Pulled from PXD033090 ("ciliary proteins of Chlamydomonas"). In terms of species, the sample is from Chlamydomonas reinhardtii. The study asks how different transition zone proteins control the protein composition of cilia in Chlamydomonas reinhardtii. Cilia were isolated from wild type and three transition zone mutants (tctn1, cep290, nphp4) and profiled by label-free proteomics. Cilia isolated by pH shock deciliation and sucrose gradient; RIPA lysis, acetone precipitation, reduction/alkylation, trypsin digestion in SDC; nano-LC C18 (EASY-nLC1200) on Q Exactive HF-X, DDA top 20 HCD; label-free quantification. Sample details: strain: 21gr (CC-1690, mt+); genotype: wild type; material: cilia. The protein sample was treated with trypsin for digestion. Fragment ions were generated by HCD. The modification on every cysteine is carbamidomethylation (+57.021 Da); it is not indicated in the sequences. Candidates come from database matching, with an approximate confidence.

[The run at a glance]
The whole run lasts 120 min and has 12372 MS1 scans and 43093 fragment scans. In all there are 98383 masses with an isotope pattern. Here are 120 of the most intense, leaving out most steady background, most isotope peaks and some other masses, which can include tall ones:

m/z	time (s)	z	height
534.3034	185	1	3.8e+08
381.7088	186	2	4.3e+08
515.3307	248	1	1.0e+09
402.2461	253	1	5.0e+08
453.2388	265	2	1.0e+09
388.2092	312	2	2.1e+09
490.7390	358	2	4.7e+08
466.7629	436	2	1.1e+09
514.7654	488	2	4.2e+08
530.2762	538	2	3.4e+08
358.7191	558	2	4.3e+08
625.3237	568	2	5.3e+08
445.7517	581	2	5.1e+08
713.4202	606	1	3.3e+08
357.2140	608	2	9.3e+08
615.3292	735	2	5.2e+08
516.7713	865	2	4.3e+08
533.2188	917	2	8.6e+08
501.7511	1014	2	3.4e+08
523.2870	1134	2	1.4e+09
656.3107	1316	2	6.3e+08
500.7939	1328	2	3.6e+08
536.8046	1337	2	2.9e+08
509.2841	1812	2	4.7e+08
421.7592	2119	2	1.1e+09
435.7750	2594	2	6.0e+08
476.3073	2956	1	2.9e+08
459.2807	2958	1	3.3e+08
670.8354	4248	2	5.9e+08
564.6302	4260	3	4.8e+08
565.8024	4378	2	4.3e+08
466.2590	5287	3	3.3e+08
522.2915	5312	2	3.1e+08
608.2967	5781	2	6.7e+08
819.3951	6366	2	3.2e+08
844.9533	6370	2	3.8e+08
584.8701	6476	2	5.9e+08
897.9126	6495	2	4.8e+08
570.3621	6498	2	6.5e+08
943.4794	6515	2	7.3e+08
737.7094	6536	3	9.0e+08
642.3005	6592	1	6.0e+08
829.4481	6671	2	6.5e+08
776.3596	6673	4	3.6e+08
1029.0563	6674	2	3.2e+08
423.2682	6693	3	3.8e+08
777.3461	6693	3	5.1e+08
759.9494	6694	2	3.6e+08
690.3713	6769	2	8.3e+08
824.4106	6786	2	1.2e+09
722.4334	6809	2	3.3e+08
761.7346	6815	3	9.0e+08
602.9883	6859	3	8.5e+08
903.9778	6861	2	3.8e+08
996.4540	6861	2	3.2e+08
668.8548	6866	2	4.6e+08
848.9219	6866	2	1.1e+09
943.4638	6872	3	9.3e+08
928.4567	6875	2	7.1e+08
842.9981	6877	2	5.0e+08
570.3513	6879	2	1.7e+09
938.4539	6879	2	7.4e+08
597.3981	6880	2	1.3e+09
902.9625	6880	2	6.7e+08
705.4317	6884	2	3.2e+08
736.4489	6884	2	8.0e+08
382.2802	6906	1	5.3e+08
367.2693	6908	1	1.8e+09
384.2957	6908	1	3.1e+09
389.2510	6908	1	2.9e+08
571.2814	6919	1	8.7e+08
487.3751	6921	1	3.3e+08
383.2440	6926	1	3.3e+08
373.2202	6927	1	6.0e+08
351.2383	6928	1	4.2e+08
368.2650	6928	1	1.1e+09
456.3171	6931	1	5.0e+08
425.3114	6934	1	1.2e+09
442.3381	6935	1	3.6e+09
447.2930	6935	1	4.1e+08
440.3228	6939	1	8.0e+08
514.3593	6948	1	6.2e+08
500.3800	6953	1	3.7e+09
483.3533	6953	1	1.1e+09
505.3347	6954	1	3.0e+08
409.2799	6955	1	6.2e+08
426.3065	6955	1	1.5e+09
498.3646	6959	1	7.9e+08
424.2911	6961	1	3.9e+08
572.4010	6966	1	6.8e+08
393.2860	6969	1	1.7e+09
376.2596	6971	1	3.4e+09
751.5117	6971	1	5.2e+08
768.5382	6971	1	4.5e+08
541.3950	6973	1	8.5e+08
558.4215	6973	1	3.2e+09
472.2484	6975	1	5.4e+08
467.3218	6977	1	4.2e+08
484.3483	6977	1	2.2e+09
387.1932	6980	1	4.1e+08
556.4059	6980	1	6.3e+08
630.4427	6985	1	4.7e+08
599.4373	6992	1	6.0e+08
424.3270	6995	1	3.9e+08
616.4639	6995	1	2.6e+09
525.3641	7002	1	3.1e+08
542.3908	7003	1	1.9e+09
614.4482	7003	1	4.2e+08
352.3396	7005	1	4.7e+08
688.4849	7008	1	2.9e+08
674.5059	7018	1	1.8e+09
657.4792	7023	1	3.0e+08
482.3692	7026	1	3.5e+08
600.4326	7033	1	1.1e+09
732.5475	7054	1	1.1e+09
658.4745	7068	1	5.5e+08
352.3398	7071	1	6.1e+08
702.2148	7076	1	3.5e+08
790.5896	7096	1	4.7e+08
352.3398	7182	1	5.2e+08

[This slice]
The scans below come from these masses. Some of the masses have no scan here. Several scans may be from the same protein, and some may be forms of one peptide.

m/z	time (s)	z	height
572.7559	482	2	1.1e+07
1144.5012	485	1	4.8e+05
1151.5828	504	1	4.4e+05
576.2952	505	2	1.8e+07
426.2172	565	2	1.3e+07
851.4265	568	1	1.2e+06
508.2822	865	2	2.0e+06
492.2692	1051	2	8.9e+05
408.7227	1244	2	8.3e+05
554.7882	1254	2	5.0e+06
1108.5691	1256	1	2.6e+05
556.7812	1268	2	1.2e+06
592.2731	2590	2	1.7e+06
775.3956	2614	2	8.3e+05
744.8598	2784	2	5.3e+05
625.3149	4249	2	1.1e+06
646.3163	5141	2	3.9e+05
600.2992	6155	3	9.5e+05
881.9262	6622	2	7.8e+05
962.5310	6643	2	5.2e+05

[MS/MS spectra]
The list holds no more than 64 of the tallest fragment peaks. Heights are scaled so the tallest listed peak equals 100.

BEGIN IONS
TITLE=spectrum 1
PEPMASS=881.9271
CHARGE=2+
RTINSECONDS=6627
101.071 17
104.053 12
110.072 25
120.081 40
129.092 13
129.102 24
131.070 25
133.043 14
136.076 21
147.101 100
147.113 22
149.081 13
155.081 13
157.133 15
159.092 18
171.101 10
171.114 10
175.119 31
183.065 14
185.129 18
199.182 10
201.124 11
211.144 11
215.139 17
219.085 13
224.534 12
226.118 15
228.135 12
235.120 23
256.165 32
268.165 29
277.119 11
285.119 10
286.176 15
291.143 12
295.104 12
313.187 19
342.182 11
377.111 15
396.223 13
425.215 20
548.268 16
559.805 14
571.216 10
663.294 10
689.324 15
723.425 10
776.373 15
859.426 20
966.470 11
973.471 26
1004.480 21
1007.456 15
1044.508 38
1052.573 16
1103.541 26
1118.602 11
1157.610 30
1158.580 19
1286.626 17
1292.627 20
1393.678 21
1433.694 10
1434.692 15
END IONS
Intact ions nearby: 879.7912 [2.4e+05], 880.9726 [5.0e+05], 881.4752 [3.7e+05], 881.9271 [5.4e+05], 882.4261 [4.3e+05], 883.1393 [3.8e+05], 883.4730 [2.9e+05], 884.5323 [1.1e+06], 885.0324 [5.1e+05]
Peak labels: 120.081: immonium F; 1044.508: y9; 175.119: y1; 1157.610: y10; 973.471: y8; 136.076: immonium Y; 425.215: y3; 859.426: y7; 1286.626: y11; 689.324: y5; 1434.692: y12+i; 1433.694: y12
Plausible peptides:
#1 GNGTFELANGLTYSYR, 99%
Source protein: Uncharacterized protein (CHLRE_09g390949v5, A8J199)

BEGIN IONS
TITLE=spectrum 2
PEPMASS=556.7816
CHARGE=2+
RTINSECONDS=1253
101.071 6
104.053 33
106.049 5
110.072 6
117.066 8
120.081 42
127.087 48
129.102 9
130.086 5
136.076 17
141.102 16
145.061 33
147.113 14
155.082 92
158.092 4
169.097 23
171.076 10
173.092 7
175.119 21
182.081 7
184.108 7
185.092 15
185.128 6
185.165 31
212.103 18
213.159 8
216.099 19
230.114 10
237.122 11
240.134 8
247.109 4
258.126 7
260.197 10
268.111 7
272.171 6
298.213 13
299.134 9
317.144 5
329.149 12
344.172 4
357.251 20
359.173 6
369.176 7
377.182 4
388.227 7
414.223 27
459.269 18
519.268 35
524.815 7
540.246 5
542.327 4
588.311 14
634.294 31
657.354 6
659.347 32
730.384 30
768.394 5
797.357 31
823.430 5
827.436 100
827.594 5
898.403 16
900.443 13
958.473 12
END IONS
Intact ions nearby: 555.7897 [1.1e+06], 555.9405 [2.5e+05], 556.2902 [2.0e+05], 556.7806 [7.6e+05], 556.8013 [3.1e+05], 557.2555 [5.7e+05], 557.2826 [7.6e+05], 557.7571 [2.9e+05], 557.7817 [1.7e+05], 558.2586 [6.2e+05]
Peak labels: 827.436: y9; 155.082: b2; 127.087: a2; 519.268: y11-18^2; 104.053: immonium M; 659.347: y7; 730.384: y8; 414.223: y9^2; 169.097: int PA; 175.119: y1; 459.269: y5; 141.102: int PA-28; 588.311: y6; 958.473: y10; 240.134: int PAA; 258.126: a3; 369.176: int PAAE; 268.111: b3-18; 388.227: y4; 158.092: y1-17
Plausible peptides:
#1 GPMPAAEAAAAR, 99%
Source protein: Uncharacterized protein (CHLRE_07g354850v5, A0A2K3DLM1)
Apparently also in the isolation window: SGATYDGTWR, charge 2, m/z 557.25; its peaks: 145.061: b2; 216.099: b3; 317.144: b4; 634.294: y5; 797.357: y6; 898.403: y7

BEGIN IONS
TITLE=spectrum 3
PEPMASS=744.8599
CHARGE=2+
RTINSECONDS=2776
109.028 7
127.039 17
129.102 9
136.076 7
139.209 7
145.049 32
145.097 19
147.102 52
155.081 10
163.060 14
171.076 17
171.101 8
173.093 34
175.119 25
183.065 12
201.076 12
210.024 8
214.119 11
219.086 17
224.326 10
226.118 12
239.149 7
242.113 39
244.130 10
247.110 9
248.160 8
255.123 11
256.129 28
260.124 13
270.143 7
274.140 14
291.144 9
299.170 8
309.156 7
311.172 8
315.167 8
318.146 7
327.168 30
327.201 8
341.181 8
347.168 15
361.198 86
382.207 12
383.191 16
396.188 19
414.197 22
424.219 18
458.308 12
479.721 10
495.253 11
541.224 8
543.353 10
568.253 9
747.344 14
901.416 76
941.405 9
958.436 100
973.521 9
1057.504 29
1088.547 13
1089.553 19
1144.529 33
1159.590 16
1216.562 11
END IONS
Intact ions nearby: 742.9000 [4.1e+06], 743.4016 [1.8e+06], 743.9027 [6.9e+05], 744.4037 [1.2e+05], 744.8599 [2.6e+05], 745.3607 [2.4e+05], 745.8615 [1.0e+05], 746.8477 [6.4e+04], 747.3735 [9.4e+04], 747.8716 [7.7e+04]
Peak labels: 958.436: y9; 361.198: y2; 901.416: y8; 242.113: int GPS; 173.093: b2; 1144.529: y11; 327.168: b4-18; 1057.504: y10; 256.129: b3-18; 175.119: y1; 414.197: b5-18; 145.097: a2; 274.140: b3; 747.344: y6; 260.124: int TAS; 226.118: int ATA-18; 479.721: y9^2; 244.130: int ATA; 155.081: b2-18; 941.405: y9-17; 341.181: int SVGP; 541.224: int PGPSSD; 315.167: int ASVG; 311.172: int VGPG; 309.156: int GPGP
Plausible peptides:
#1 TATASVGPGPSSDWR, 99%
Source protein: Uncharacterized protein (CHLRE_07g354850v5, A0A2K3DLM1)

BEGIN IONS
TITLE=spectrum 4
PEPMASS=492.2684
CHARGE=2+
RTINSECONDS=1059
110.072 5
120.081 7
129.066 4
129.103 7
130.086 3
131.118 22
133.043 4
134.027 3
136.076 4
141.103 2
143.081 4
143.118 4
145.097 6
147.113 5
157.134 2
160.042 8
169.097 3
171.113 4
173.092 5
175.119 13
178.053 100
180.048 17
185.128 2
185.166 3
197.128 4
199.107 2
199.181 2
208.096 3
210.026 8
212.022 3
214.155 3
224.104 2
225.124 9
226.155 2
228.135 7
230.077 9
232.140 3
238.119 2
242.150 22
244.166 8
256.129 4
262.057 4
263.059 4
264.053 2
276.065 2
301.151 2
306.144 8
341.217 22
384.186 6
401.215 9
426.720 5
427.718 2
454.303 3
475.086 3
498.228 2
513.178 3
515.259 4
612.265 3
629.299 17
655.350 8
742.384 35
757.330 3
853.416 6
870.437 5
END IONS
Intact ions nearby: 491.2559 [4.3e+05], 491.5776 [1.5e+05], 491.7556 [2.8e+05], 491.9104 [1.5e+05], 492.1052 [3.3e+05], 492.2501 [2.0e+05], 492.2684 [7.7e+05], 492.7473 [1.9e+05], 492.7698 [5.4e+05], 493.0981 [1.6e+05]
Peak labels: 742.384: y6; 242.150: b2; 629.299: y5; 175.119: y1; 225.124: b2-17; 401.215: y3; 853.416: y7-17; 384.186: y3-17; 870.437: y7; 426.720: y7-18^2; 515.259: y4; 214.155: a2; 498.228: y4-17
Plausible peptides:
#1 LQINNPER, 99%
Source protein: Uncharacterized protein (CHLRE_07g354850v5, A0A2K3DLM1)

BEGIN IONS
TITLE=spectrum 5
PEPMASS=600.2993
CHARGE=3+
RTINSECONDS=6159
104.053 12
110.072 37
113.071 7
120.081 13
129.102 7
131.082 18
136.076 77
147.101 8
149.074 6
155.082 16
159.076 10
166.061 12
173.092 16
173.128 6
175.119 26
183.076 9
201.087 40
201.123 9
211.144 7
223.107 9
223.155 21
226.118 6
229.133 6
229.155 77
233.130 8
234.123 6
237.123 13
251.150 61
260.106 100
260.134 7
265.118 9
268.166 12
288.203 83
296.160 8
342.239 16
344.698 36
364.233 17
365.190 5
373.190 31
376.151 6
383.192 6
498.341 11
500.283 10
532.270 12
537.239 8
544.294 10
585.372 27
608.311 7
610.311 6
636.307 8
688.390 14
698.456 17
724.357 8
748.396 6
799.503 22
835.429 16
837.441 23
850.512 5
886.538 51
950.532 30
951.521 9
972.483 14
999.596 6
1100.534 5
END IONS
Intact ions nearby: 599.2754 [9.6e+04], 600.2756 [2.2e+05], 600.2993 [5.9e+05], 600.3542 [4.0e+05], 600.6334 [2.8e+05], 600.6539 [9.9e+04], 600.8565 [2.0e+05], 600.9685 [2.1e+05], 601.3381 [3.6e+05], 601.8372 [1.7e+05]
Peak labels: 288.203: y2; 136.076: immonium Y; 110.072: immonium H; 175.119: y1; 131.082: a2; 835.429: y7; 972.483: y8; 120.081: immonium F; 159.076: b2; 500.283: y4; 748.396: y6; 1100.534: y9
Plausible peptides:
#1 ASYTYLQHSTFPDIR, 99%
Source protein: Uncharacterized protein (CHLRE_07g354850v5, A0A2K3DLM1)

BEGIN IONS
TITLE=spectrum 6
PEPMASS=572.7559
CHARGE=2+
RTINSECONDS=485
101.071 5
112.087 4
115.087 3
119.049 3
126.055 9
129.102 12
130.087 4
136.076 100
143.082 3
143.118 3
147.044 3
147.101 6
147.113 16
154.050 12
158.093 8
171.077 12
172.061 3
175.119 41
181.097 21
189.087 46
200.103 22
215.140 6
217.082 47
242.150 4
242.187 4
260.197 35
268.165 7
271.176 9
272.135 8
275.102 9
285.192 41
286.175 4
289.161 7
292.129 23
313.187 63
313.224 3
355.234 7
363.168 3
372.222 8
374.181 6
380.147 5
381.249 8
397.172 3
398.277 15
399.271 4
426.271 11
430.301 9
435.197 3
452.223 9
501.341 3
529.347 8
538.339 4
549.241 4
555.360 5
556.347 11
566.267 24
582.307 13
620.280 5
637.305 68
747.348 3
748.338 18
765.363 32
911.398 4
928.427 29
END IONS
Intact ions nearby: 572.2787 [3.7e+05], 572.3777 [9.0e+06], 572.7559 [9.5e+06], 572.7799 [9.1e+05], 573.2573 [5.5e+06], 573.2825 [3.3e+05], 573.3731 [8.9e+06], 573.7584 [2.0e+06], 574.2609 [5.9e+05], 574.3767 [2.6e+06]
Peak labels: 136.076: immonium Y; 637.305: y5; 217.082: b2; 189.087: a2; 175.119: y1; 765.363: y6; 928.427: y7; 566.267: y4; 292.129: int YQ; 200.103: int QA; 748.338: y6-17; 452.223: y3; 272.135: y2-17; 158.093: y1-17; 289.161: y2; 101.071: immonium Q; 380.147: b3; 620.280: y5-17; 911.398: y7-17; 112.087: immonium R-17; 549.241: y4-17; 435.197: y3-17; 363.168: int YQA
Plausible peptides:
#1 SEYQANYNR, 99%
Source protein: Uncharacterized protein (CHLRE_09g390949v5, A8J199)

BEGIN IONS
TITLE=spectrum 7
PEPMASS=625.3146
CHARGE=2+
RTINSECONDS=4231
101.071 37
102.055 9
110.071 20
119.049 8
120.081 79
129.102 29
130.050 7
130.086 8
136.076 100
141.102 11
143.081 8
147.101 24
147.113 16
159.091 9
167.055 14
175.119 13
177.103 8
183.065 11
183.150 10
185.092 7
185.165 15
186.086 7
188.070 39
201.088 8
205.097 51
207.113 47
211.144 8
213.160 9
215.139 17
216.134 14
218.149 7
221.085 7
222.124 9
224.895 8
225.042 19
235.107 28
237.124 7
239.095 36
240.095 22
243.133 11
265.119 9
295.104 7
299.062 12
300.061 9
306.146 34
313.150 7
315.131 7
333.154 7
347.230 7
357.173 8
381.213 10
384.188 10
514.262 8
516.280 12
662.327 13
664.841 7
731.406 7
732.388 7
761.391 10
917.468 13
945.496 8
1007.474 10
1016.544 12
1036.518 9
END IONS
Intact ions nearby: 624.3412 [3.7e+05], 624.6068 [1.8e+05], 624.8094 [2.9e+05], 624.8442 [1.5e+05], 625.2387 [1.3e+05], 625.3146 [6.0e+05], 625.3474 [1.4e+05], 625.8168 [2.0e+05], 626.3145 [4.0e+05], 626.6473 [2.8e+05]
Peak labels: 120.081: immonium F; 205.097: b2; 101.071: immonium Q; 306.146: y2; 917.468: y8; 516.280: y4; 159.091: immonium W; 102.055: immonium E; 514.262: b10-18^2; 177.103: a2; 333.154: b3; 315.131: int QGE; 731.406: y6
Plausible peptides:
#1 FGQGESKPITW, 99%
Source protein: Uncharacterized protein (CHLRE_09g390949v5, A8J199)

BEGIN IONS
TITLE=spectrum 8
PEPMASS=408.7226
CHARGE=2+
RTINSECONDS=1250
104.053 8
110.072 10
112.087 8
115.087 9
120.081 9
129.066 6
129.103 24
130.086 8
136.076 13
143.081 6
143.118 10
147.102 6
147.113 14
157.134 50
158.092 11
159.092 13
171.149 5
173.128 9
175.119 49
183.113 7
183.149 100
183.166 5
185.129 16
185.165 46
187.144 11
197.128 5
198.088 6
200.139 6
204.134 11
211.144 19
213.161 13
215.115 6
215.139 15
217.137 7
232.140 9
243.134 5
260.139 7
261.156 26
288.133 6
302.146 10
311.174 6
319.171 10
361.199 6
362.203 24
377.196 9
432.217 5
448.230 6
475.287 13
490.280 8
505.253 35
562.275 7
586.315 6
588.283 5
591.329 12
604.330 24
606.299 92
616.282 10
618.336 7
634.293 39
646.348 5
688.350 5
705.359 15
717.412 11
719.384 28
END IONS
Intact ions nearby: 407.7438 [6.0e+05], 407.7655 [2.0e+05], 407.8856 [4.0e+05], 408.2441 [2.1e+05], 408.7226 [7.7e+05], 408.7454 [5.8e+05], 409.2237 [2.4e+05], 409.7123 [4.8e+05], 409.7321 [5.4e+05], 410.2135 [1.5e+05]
Peak labels: 183.149: a2; 606.299: y5; 175.119: y1; 505.253: y4; 719.384: y6; 211.144: b2; 159.092: immonium W; 158.092: y1-17; 302.146: y3-17; 319.171: y3; 232.140: y2; 112.087: immonium R-17; 215.115: y2-17; 588.283: y5-18
Plausible peptides:
#1 PITWSGR, 99%
Source protein: Uncharacterized protein (CHLRE_09g390949v5, A8J199)

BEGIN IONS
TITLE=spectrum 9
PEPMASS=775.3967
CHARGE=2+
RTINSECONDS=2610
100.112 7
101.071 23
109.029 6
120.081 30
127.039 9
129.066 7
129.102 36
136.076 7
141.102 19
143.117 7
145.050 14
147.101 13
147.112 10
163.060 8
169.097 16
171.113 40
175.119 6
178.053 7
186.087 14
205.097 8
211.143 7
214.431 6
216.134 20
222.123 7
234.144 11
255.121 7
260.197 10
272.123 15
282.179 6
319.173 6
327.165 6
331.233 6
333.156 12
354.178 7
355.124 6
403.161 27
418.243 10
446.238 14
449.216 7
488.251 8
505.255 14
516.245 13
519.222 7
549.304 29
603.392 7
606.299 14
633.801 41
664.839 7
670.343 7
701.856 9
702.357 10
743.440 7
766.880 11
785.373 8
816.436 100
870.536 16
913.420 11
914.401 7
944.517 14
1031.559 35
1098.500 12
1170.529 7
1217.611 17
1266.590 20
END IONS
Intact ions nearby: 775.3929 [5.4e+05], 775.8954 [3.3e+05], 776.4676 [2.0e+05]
Compared with scan 7, the neutral mass is about 300.16 Da heavier. The peaks in common include that scan's b2 and b3. Shifted by that mass: scan 7's y2 to 606.299 (y5 here), y4 to 816.436 (y7 here), y6 to 1031.559 (y9 here).
Peak labels: 816.436: y7; 1031.559: y9; 120.081: immonium F; 101.071: immonium Q; 505.255: y4; 606.299: y5; 333.156: b3; 766.880: precursor-17^2; 702.357: y6-17; 701.856: y13^2; 488.251: int ITWS; 205.097: b2; 664.839: y12-17^2; 519.222: b5; 319.173: y3; 175.119: y1
Plausible peptides:
#1 FGQGESKPITWSGR, 99%
Source protein: Uncharacterized protein (CHLRE_09g390949v5, A8J199)

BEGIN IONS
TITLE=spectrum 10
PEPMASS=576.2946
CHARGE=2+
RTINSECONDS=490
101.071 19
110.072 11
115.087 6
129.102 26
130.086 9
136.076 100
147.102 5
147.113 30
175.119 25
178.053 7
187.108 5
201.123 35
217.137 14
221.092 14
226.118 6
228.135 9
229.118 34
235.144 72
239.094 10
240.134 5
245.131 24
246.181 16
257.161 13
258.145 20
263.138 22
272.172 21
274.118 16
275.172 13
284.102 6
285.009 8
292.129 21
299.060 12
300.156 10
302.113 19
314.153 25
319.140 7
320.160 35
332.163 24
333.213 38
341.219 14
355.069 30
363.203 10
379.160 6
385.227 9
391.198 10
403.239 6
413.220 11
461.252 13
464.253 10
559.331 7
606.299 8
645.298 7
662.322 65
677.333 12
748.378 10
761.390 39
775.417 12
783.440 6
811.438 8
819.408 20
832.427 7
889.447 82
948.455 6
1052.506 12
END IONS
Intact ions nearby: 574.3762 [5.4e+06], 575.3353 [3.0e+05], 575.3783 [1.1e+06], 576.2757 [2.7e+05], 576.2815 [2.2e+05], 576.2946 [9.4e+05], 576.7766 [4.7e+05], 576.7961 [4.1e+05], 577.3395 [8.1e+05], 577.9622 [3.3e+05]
Peak labels: 136.076: immonium Y; 889.447: y9; 235.144: a2; 662.322: y6; 761.390: y7; 320.160: b3; 175.119: y1; 245.131: b2-18; 263.138: b2; 292.129: int YGA; 258.145: int AVS; 101.071: immonium Q; 221.092: int YG; 1052.506: y10; 391.198: b4; 363.203: a4; 228.135: int GAV; 645.298: y6-17; 832.427: y8; 187.108: int VS; 240.134: int AVS-18
Plausible peptides:
#1 VYGAVSGNQTR, 99%
Source protein: Uncharacterized protein (CHLRE_09g390949v5, A8J199)

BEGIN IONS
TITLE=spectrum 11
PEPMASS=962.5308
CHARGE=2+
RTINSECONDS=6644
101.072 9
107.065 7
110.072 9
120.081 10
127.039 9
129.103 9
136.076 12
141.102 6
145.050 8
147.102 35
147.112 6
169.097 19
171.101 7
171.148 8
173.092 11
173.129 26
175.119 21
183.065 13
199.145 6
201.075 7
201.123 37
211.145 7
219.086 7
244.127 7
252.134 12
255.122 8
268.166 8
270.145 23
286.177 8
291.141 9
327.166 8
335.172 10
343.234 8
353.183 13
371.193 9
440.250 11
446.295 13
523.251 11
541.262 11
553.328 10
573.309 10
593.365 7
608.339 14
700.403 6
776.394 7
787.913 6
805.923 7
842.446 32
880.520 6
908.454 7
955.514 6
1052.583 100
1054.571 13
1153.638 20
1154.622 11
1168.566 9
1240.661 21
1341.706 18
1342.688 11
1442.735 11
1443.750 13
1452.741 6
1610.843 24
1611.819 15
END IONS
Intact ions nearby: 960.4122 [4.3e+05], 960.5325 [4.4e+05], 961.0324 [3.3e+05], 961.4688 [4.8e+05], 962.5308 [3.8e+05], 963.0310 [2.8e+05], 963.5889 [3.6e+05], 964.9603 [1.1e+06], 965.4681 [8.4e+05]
Peak labels: 1052.583: y12; 201.123: b2; 842.446: y10; 173.129: a2; 1610.843: y18; 270.145: int PAT; 1240.661: y14; 175.119: y1; 1153.638: y13; 1341.706: y15; 252.134: int PAT-18; 573.309: y7; 371.193: int PATT; 327.166: int PTAG; 805.923: y18^2
Plausible peptides:
#1 SLLPATTSTPLPTAGGGGGIR, 99%
Source protein: Uncharacterized protein (CHLRE_07g354850v5, A0A2K3DLM1)

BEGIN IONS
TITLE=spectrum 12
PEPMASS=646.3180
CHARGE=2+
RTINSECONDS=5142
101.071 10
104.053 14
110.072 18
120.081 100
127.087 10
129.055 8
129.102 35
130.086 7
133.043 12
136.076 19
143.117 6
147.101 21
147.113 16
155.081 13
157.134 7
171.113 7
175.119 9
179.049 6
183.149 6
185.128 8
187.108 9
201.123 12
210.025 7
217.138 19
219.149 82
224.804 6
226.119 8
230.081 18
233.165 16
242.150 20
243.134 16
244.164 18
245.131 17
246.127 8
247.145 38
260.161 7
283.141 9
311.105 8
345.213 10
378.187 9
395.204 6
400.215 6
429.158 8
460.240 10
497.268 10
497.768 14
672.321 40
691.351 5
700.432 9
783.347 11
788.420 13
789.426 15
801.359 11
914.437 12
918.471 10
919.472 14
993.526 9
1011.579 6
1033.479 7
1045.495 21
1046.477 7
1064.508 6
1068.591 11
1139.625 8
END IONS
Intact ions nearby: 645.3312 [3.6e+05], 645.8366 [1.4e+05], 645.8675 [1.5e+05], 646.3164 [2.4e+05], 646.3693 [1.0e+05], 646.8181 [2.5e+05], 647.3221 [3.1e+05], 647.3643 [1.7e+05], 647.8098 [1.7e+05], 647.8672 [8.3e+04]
Peak labels: 120.081: immonium F; 219.149: a2; 672.321: y6; 247.145: b2; 129.102: y1-18; 1045.495: y9; 217.138: int ML-28; 244.164: y2; 245.131: int ML; 243.134: int LE; 147.113: y1; 104.053: immonium M; 914.437: y8; 783.347: y7-18; 801.359: y7; 460.240: y4; 345.213: y3; 378.187: b3; 429.158: int PDDT; 130.086: y1-17
Plausible peptides:
#1 FVMLEPDDTPK, 99%
Source protein: Uncharacterized protein (CHLRE_07g354850v5, A0A2K3DLM1)

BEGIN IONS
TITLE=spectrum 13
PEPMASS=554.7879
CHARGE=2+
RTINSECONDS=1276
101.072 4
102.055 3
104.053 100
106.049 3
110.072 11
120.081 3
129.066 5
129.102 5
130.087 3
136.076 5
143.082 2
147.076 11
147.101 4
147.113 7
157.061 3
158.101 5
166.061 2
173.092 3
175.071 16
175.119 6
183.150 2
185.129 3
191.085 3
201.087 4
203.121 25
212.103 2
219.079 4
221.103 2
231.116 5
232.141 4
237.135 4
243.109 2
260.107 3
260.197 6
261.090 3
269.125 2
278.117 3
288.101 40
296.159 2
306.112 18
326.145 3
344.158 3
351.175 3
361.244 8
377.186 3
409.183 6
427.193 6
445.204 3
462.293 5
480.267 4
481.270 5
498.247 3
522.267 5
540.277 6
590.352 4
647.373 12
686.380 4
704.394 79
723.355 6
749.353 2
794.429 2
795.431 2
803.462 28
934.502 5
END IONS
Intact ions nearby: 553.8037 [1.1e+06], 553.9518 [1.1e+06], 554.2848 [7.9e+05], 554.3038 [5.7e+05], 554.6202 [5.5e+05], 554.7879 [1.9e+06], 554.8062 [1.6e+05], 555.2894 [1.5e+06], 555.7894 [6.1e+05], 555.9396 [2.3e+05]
Peak labels: 104.053: immonium M; 704.394: y8; 288.101: b3-18; 803.462: y9; 203.121: int MV-28; 306.112: b3; 175.071: b2; 647.373: y7; 147.076: a2; 361.244: y3; 147.113: y1; 260.197: y2; 129.102: y1-18; 231.116: int MV; 129.066: int GA; 462.293: y4; 934.502: y10; 219.079: int SM; 101.072: int GA-28; 590.352: y6; 686.380: y8-18; 191.085: int SM-28; 278.117: a3; 157.061: b2-18; 173.092: int AT; 130.087: y1-17; 243.109: int GGGA
Plausible peptides:
#1 SSMVGGGATTLK, 99%
Source protein: Uncharacterized protein (CHLRE_09g390949v5, A8J199)

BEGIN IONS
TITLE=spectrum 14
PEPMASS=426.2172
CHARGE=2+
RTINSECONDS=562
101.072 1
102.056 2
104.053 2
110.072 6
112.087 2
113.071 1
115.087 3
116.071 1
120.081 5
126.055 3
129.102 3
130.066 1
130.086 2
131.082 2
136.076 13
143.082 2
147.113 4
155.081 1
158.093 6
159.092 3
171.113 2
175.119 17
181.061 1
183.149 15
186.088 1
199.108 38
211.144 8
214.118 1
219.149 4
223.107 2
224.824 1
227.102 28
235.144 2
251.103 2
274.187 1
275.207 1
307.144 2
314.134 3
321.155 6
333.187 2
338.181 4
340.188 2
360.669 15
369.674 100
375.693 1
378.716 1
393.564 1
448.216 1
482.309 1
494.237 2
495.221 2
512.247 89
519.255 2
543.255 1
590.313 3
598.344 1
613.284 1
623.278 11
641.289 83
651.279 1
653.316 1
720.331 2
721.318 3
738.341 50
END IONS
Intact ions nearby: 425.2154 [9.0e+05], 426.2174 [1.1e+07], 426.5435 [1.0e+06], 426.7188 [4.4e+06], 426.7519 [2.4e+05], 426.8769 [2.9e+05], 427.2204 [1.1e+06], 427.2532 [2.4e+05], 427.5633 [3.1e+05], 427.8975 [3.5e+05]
Peak labels: 369.674: y6^2; 512.247: y4; 641.289: y5; 738.341: y6; 199.108: int PE-28; 227.102: int PE; 175.119: y1; 360.669: y6-18^2; 183.149: a2; 136.076: immonium Y; 623.278: y5-18; 211.144: b2; 158.093: y1-17; 321.155: y2-17; 338.181: y2; 314.134: int PES; 721.318: y6-17; 102.056: immonium E; 494.237: y4-18; 495.221: y4-17; 720.331: y6-18; 223.107: int SY-28; 251.103: int SY; 112.087: immonium R-17; 340.188: b3
Plausible peptides:
#1 LPESSYR, 99%
Source protein: Uncharacterized protein (CHLRE_09g390949v5, A8J199)

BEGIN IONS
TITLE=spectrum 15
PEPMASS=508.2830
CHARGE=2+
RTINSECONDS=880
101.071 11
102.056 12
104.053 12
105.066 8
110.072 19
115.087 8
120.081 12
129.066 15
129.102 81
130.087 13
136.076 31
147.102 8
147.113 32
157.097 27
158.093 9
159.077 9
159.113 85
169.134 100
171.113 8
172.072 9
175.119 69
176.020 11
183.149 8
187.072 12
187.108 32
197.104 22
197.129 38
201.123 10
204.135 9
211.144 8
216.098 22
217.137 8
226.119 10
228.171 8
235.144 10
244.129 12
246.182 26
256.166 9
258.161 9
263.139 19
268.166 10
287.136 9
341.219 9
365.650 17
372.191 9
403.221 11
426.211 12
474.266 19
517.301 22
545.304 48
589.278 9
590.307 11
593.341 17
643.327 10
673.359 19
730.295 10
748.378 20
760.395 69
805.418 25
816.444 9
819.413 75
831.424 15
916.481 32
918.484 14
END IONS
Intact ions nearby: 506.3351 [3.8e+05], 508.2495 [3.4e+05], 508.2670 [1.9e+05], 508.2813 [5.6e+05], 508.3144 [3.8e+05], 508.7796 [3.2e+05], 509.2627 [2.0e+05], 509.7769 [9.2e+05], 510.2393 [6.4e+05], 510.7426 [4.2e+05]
Peak labels: 129.102: a2; 175.119: y1; 760.395: y7; 545.304: y5; 916.481: y9; 157.097: b2; 474.266: y4; 673.359: y6; 102.056: immonium E; 244.129: int GVS; 101.071: immonium Q; 226.119: int GVS-18; 158.093: y1-17; 287.136: y2-17; 372.191: y7-17^2; 256.166: b3; 228.171: a3
Plausible peptides:
#1 VGVSQAAVER, 99%
Source protein: Uncharacterized protein (CHLRE_07g354850v5, A0A2K3DLM1)

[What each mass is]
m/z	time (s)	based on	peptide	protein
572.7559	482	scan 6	SEYQANYNR	Uncharacterized protein (A8J199)
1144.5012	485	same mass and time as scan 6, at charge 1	SEYQANYNR	Uncharacterized protein (A8J199)
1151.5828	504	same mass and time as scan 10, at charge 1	VYGAVSGNQTR	Uncharacterized protein (A8J199)
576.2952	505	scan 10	VYGAVSGNQTR	Uncharacterized protein (A8J199)
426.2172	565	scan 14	LPESSYR	Uncharacterized protein (A8J199)
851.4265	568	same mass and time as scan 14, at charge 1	LPESSYR	Uncharacterized protein (A8J199)
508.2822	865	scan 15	VGVSQAAVER	Uncharacterized protein (A0A2K3DLM1)
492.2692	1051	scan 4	LQINNPER	Uncharacterized protein (A0A2K3DLM1)
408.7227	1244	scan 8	PITWSGR	Uncharacterized protein (A8J199)
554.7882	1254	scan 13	SSMVGGGATTLK	Uncharacterized protein (A8J199)
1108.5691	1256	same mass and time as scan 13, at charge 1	SSMVGGGATTLK	Uncharacterized protein (A8J199)
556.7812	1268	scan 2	GPMPAAEAAAAR	Uncharacterized protein (A0A2K3DLM1)
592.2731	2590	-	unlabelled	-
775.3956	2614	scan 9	FGQGESKPITWSGR	Uncharacterized protein (A8J199)
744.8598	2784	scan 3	TATASVGPGPSSDWR	Uncharacterized protein (A0A2K3DLM1)
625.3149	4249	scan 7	FGQGESKPITW	Uncharacterized protein (A8J199)
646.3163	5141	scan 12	FVMLEPDDTPK	Uncharacterized protein (A0A2K3DLM1)
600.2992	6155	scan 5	ASYTYLQHSTFPDIR	Uncharacterized protein (A0A2K3DLM1)
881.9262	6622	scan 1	GNGTFELANGLTYSYR	Uncharacterized protein (A8J199)
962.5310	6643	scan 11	SLLPATTSTPLPTAGGGGGIR	Uncharacterized protein (A0A2K3DLM1)

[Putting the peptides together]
- Scans 1, 6, 7, 8, 9, 10, 13 and 14: 8 peptides of Uncharacterized protein (CHLRE_09g390949v5, A8J199). These scans cover residues 2-12, 66-114 and 130-138 of its 171 residues.
- Scans 2, 3, 4, 5, 11, 12 and 15: 7 peptides of Uncharacterized protein (CHLRE_07g354850v5, A0A2K3DLM1). These scans cover residues 81-91, 125-139, 305-337, 647-654, 678-692 and 987-996 of its 1405 residues.